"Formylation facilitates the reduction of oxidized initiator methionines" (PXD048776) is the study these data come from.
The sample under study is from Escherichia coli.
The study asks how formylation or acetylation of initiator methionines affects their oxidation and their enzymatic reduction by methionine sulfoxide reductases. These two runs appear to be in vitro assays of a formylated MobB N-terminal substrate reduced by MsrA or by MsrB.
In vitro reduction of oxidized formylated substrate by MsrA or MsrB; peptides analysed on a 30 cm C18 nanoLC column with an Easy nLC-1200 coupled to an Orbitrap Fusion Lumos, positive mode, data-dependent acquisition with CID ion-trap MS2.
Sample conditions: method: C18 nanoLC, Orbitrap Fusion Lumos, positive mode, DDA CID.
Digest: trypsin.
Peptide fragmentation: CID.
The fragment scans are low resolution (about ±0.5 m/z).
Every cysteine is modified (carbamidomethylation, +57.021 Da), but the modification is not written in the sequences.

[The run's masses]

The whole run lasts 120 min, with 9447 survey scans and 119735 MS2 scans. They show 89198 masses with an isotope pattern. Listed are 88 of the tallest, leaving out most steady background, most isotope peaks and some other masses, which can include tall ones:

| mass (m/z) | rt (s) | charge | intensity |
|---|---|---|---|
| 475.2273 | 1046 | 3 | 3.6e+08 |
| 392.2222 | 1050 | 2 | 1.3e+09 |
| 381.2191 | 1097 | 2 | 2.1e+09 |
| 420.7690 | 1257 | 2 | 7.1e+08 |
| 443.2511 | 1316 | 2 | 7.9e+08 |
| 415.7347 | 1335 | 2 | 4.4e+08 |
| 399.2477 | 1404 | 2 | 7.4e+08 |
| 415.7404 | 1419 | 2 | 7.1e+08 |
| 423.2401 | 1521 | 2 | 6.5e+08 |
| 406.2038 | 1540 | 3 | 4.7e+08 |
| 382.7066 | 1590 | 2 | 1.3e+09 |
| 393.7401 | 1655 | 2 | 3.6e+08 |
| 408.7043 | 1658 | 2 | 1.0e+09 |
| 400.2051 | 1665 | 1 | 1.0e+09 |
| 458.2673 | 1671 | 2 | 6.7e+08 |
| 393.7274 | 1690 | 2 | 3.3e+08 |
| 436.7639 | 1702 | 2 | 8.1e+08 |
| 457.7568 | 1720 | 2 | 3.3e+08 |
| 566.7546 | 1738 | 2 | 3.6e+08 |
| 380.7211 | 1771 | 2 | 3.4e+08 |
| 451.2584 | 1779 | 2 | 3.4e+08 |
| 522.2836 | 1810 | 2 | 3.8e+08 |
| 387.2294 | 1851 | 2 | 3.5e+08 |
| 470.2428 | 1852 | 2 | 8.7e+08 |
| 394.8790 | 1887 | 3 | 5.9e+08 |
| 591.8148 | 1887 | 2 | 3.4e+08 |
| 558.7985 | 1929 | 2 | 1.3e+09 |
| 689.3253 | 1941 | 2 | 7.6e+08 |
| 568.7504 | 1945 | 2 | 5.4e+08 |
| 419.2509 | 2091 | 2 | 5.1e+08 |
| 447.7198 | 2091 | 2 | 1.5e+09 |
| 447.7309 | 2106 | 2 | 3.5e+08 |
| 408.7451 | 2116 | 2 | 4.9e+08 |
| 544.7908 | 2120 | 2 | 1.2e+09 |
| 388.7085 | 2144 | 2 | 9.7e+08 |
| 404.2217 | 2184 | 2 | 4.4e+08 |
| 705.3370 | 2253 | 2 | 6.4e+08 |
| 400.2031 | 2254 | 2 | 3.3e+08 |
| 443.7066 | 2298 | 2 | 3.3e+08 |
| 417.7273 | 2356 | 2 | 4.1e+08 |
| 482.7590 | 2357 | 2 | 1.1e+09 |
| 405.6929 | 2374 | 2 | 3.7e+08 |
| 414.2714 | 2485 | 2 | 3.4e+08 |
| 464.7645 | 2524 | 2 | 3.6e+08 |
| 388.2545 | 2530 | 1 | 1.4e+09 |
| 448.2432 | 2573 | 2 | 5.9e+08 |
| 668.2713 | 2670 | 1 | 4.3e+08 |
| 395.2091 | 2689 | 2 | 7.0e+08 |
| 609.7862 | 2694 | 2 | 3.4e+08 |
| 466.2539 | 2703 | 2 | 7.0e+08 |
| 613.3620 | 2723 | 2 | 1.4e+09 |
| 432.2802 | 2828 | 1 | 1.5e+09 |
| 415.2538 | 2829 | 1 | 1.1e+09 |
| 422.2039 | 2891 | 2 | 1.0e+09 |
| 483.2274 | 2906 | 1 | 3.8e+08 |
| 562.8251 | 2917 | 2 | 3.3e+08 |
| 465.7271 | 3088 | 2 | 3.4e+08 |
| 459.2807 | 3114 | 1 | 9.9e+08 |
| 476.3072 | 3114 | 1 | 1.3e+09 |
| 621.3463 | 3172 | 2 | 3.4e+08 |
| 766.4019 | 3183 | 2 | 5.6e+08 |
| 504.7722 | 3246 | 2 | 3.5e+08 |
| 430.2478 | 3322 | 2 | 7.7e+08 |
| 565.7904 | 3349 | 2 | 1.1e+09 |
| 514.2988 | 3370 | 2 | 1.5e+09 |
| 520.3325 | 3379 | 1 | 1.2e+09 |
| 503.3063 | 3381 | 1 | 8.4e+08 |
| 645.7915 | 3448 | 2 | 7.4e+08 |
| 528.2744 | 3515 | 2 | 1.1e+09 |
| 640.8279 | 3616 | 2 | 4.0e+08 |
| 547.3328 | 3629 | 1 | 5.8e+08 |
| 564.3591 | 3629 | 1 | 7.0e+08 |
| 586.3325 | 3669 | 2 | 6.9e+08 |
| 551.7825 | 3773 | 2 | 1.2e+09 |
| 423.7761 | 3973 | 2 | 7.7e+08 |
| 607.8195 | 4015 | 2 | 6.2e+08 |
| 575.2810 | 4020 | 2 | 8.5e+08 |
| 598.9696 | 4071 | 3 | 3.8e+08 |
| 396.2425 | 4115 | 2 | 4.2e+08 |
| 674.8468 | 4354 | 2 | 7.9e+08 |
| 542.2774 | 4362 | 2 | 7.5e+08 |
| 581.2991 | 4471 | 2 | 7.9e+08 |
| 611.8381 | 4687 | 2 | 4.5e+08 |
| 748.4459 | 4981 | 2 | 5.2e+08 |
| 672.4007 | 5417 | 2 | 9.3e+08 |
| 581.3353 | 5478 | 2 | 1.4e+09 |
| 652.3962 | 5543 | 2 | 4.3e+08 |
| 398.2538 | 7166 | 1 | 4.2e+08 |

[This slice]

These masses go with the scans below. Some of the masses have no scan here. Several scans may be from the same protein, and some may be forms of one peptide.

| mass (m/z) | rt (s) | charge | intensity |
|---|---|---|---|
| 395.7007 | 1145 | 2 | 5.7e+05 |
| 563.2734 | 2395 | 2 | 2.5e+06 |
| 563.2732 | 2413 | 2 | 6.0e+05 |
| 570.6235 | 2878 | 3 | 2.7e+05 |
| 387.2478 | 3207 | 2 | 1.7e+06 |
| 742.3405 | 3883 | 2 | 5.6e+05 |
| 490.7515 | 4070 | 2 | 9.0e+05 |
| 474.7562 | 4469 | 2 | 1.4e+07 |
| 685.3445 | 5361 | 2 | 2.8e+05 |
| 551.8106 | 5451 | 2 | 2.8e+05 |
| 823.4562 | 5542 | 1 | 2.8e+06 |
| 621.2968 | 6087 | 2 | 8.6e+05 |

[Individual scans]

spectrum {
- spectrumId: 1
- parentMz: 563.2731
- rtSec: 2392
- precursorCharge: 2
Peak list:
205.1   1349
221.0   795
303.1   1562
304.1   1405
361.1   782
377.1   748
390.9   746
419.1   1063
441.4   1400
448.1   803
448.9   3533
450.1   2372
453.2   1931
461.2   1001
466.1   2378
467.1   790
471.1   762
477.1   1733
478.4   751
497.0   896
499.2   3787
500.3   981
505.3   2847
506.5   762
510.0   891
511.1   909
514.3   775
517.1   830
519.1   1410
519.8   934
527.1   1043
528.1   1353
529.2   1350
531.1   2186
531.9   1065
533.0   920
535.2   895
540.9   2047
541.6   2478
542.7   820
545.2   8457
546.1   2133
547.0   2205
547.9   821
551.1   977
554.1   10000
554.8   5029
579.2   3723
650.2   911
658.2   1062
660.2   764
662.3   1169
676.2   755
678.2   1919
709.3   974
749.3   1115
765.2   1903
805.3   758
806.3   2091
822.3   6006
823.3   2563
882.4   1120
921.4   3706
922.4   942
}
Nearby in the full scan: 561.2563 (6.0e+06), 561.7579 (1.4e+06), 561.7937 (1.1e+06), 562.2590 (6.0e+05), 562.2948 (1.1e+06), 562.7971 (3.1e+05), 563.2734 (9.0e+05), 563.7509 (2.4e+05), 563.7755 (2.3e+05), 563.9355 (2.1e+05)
Possible peptides:
  GM[Oxidation]VGSVLM[Dioxidation]QR	90%
Source protein: Aspartate-semialdehyde dehydrogenase (asd, P0A9R0)
Fragment assignments:
554.1  precursor-18^2+
822.3  y7
579.2  y4
921.4  y8
466.1  y3
678.2  y5
765.2  y6
303.1  y2
205.1  b2
461.2  y8^2+
922.4  y8 iso1
448.1  b5 or y3-18
467.1  y3 iso1
361.1  b4
660.2  b7

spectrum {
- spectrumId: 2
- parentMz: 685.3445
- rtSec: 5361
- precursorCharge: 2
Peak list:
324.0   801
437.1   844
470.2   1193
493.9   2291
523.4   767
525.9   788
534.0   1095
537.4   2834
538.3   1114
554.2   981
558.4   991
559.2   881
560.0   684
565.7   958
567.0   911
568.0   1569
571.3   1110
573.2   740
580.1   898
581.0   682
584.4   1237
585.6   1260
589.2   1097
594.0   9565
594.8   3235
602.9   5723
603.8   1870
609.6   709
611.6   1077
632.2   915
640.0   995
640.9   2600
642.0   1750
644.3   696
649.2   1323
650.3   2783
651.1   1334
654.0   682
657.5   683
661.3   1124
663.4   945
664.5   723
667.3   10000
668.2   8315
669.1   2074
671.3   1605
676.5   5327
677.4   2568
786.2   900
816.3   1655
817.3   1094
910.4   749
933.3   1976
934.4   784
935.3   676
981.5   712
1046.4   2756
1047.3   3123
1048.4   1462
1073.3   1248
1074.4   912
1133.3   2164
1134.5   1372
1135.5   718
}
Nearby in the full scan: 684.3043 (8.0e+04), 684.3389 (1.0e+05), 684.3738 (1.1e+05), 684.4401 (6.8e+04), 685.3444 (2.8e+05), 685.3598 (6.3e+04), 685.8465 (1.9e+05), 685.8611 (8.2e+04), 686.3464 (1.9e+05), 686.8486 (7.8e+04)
Possible peptides:
  KLNM[Oxidation]GPEFLSAF	90%
  KLNMGP[Oxidation]EFLSAF	10%
Localization is not certain.
Source protein: Aspartate-semialdehyde dehydrogenase (asd, P0A9R0)
Fragment assignments for the leading candidate:
602.9  b11^2+
676.5  precursor-18^2+
1046.4  b9
1133.3  b10
933.3  b8
1134.5  b10 iso1
584.4  y5
786.2  b7
437.1  y4
324.0  y3
934.4  b8 iso1

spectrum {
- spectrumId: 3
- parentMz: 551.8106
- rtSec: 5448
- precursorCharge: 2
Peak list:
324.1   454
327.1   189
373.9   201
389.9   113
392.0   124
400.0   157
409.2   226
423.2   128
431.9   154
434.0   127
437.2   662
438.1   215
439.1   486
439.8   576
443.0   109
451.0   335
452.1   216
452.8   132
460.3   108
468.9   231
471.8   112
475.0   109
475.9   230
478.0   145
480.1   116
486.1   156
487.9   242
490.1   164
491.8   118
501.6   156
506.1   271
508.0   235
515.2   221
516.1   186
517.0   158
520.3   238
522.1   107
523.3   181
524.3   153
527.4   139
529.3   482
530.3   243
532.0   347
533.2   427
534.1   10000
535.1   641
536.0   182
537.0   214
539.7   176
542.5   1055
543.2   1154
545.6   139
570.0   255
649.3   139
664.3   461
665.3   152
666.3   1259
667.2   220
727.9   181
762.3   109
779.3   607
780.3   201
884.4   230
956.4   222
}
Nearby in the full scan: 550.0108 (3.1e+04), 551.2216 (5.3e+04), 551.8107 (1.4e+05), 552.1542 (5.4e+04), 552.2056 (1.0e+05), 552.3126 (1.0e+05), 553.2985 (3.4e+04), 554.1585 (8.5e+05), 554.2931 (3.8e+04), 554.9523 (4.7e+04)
Possible peptides:
  [Gln->pyro-Glu]-QIVLNLYEK	95%
Source protein: Uncharacterized protein YheO (yheO, P64624)
Fragment assignments:
534.1  b5-17 or y4-18
666.3  y5
542.5  precursor-18^2+
437.2  b4
779.3  y6
439.8  y7^2+
439.1  y3
664.3  b6
324.1  b3
533.2  b5-18
409.2  a4
956.4  b8
667.2  y5 iso1
438.1  b4 iso1
780.3  y6 iso1
665.3  b6 iso1

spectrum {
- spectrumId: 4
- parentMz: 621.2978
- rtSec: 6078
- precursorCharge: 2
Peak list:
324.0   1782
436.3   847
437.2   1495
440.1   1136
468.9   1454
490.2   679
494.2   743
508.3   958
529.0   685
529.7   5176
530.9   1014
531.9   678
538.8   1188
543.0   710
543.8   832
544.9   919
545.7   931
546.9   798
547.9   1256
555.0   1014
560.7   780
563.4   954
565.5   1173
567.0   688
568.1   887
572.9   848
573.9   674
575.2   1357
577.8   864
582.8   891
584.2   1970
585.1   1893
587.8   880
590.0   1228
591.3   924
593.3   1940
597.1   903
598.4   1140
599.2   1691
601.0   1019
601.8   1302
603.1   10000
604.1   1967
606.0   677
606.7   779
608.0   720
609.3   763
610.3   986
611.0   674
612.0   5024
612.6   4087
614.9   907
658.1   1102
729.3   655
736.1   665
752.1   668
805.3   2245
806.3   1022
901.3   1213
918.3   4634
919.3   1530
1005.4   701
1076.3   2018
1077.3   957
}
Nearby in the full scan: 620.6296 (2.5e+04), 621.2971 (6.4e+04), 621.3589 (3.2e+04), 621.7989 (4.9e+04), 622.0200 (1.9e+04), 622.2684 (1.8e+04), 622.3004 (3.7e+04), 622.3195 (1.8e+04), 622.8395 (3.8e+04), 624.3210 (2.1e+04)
Relative to scan 2, the neutral mass is about 128.09 Da lighter. The peaks in common include that scan's y3, y4 and y5. Shifted by that mass: that scan's b7 to 658.1 (b6 here), b8 to 805.3 (b7 here), b9 to 918.3 (b8 here), b10 to 1005.4 (b9 here).
Possible peptides:
  LNM[Oxidation]GPEFLSAF	90%
  LNMGP[Oxidation]EFLSAF	5%
Localization is not certain.
Source protein: Aspartate-semialdehyde dehydrogenase (asd, P0A9R0)
Fragment assignments for the leading candidate:
612.0  precursor-18^2+
918.3  b8
805.3  b7
1076.3  b10
584.2  y5
324.0  y3
919.3  b8 iso1
437.2  y4
901.3  b8-17
658.1  b6
806.3  b7 iso1
1077.3  b10 iso1
1005.4  b9

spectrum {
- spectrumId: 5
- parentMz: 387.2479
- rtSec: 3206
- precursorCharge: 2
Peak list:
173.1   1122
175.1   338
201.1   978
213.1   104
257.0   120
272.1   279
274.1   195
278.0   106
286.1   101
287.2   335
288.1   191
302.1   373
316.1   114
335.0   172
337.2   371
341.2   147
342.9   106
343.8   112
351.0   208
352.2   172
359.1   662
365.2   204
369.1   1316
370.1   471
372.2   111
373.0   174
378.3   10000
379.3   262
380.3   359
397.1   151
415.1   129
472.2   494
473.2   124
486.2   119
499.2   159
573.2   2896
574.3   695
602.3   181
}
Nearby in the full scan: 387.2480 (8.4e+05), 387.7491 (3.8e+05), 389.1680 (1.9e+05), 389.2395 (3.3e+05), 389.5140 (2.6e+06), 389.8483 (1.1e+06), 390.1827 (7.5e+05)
Possible peptides:
  SLTIAIR	95%
  SLTLLAR	5%
The fragments do not clearly separate these candidates.
Source protein: Uncharacterized protein YheO (yheO, P64624)
Fragment assignments for the leading candidate:
378.3  precursor-18^2+
573.2  y5
173.1  a2
201.1  b2
574.3  y5 iso1
359.1  y3
472.2  y4
302.1  b3
175.1  y1
287.2  y5^2+
473.2  y4 iso1

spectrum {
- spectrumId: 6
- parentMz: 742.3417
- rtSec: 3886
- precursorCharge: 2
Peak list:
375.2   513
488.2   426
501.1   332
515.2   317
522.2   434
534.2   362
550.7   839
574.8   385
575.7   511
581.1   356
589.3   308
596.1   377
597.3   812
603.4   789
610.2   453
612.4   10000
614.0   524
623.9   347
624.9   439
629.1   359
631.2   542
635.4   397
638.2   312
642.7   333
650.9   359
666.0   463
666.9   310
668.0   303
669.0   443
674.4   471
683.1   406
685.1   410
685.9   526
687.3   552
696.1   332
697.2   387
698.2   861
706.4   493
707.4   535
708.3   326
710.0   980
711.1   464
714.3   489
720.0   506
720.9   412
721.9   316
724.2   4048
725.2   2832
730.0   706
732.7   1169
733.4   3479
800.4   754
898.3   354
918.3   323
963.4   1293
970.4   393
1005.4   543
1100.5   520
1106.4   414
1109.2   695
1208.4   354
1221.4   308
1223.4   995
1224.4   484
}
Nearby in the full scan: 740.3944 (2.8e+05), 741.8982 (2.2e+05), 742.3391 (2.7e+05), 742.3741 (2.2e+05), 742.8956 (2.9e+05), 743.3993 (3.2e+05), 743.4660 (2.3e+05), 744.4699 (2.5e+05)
Possible peptides:
  M[Dioxidation]VDTSDEWIVTR	40%
Source protein: Beta-ketoacyl-[acyl-carrier-protein] synthase III (fabH, P0A6R2), if the peptide is right
Fragment assignments:
733.4  precursor-18^2+
1109.2  b9
1005.4  y8
375.2  y3
674.4  y5
488.2  y4
1106.4  y9
1208.4  b10
918.3  y7
1221.4  y10

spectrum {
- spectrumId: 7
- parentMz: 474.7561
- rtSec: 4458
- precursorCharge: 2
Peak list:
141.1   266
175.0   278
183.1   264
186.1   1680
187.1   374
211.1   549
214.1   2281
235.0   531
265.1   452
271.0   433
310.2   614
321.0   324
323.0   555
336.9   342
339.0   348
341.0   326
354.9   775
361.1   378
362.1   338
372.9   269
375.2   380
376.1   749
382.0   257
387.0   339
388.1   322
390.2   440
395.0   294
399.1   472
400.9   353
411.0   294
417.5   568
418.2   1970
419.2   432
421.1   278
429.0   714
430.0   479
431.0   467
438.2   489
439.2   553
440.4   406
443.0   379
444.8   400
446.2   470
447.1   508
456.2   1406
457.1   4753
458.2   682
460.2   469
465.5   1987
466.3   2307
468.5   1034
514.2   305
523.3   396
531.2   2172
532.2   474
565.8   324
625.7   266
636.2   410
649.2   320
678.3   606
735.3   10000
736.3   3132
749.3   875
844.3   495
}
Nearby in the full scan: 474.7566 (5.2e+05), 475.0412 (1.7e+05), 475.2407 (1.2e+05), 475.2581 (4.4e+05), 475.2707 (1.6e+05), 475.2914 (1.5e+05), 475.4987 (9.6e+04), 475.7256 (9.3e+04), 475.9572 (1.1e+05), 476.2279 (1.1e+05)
Possible peptides:
  NVGFIGWR	99%
Source protein: Aspartate-semialdehyde dehydrogenase (asd, P0A9R0)
Fragment assignments:
735.3  y6
736.3  y6 iso1
214.1  b2
531.2  y4 or b5
465.5  precursor-18^2+
418.2  y3 or b4
186.1  a2
678.3  y5
390.2  a4
271.0  b3
361.1  y2
175.0  y1

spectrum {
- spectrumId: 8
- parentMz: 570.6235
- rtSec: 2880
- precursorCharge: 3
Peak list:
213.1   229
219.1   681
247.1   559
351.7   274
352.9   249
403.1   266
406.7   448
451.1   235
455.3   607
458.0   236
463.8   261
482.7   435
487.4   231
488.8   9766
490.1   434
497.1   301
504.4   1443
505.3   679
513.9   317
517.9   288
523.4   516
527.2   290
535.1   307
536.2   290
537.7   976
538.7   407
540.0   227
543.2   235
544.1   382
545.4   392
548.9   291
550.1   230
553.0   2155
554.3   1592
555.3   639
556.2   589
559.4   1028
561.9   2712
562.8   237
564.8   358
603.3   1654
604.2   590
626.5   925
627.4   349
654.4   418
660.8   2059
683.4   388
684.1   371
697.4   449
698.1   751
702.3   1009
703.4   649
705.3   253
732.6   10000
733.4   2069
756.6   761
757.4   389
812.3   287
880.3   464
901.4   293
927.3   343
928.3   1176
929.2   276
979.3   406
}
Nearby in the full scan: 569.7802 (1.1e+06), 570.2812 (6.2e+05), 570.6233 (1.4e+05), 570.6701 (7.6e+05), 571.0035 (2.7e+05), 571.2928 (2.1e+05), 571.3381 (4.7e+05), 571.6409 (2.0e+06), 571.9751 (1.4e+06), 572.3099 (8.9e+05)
Possible peptides:
  KLGM[Dioxidation]SMDNVVVTLDR	20%
  KLGMSM[Dioxidation]DNVVVTLDR	15%
Localization is not certain.
Source protein: Beta-ketoacyl-[acyl-carrier-protein] synthase III (fabH, P0A6R2), if the peptide is right
Fragment assignments for the leading candidate:
603.3  y5
554.3  b10^2+
504.4  y4
702.3  y6
604.2  y5 iso1
654.4  b12^2+
403.1  y3

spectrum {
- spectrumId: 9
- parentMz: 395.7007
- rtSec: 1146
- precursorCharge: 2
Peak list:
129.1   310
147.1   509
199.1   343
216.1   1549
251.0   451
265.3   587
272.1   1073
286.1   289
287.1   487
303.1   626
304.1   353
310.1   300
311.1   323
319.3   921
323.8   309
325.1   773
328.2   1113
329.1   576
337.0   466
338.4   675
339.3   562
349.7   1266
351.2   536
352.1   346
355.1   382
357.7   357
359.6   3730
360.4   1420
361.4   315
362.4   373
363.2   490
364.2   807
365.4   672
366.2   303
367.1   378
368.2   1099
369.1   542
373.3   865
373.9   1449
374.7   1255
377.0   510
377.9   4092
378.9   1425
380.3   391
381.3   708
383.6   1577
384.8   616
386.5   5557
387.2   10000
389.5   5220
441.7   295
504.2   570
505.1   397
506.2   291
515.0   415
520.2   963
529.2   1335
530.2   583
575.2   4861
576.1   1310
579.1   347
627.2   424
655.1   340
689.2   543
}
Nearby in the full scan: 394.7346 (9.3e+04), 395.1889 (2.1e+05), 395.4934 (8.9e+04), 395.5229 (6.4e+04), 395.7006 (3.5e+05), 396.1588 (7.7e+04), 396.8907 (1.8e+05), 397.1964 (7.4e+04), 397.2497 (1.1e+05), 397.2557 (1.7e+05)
Possible peptides:
  TNADLEK	99%
Source protein: Beta-ketoacyl-[acyl-carrier-protein] synthase III (fabH, P0A6R2)
Fragment assignments:
386.5  precursor-18^2+
389.5  y3
575.2  y5
216.1  b2
576.1  y5 iso1
147.1  y1
287.1  b3
199.1  b2-17

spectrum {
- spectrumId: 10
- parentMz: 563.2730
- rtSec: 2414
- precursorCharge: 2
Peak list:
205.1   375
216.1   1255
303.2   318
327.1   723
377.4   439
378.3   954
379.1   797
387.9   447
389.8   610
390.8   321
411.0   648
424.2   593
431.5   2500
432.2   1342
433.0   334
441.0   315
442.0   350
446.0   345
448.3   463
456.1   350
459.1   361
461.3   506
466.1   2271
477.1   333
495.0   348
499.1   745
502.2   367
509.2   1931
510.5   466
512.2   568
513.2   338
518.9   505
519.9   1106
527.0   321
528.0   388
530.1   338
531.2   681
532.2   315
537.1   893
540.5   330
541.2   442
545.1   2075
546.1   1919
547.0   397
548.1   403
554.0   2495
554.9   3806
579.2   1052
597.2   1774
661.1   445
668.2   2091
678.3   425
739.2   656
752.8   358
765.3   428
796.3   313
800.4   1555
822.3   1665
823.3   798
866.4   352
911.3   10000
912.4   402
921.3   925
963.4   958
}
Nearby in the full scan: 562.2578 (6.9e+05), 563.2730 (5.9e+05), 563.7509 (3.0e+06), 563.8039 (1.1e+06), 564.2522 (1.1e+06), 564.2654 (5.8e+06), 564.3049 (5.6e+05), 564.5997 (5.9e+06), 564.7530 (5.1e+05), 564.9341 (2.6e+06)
Same precursor as scan 1 and at about the same time. Shared peaks include scan 1's b2, y2, y3, y4, y5, y6, y7 and y8.
Possible peptides:
  GM[Oxidation]VGSVLM[Dioxidation]QR	90%
Source protein: Aspartate-semialdehyde dehydrogenase (asd, P0A9R0)
Fragment assignments:
554.0  precursor-18^2+
466.1  y3
822.3  y7
579.2  y4
921.3  y8
823.3  b8
765.3  y6
678.3  y5
205.1  b2
303.2  y2

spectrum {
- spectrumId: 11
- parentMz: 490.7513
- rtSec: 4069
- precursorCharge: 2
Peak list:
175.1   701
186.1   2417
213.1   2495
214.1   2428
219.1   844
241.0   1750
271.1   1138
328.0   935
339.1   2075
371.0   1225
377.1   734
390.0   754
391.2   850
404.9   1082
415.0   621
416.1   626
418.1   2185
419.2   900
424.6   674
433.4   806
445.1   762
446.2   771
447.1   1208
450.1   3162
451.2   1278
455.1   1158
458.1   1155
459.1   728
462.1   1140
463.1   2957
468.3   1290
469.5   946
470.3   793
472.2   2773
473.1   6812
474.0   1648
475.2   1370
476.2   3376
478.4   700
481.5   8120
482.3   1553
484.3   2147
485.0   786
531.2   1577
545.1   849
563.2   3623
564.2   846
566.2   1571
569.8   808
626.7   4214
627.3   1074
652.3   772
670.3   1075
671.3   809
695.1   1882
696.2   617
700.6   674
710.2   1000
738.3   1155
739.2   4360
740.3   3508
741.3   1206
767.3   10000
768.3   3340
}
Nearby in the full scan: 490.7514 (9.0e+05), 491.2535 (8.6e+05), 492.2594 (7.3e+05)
Compared with scan 7, this peptide measures about 31.99 Da heavier. The peaks in common include that scan's b3 and y1. Moved by the same mass: scan 7's y5 to 710.2, y6 to 767.3.
Possible peptides:
  NVGFIGW[Dioxidation]R	85%
Source protein: Aspartate-semialdehyde dehydrogenase (asd, P0A9R0)
Fragment assignments:
767.3  y6
481.5  precursor-18^2+
563.2  y4
768.3  y6 iso1
450.1  y3
186.1  a2
418.1  b4
531.2  b5
451.2  y3 iso1
271.1  b3
710.2  y5
564.2  y4 iso1
175.1  y1

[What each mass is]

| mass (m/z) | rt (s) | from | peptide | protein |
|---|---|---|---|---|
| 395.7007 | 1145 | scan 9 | TNADLEK | fabH |
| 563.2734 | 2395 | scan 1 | GM[Oxidation]VGSVLM[Dioxidation]QR | asd |
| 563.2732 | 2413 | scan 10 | GM[Oxidation]VGSVLM[Dioxidation]QR | asd |
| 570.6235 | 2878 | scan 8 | KLGM[Dioxidation]SMDNVVVTLDR (only a guess) | fabH, if the peptide is right |
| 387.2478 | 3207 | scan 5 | SLTIAIR | yheO |
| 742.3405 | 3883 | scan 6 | M[Dioxidation]VDTSDEWIVTR (only a guess) | fabH, if the peptide is right |
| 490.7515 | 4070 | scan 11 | NVGFIGW[Dioxidation]R | asd |
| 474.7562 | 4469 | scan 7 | NVGFIGWR | asd |
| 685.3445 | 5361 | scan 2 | KLNM[Oxidation]GPEFLSAF (site uncertain) | asd |
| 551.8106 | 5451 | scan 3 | [Gln->pyro-Glu]-QIVLNLYEK | yheO |
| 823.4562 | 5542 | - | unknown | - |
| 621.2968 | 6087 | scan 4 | LNM[Oxidation]GPEFLSAF (site uncertain) | asd |

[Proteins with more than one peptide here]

- Scans 1, 2, 4, 7, 10 and 11: 4 peptides of Aspartate-semialdehyde dehydrogenase (asd, P0A9R0). These scans cover residues 3-20 and 334-345 of its 367 residues.
- Scans 3 and 5: 2 peptides of Uncharacterized protein YheO (yheO, P64624). These scans cover residues 112-118 and 192-200 of its 240 residues.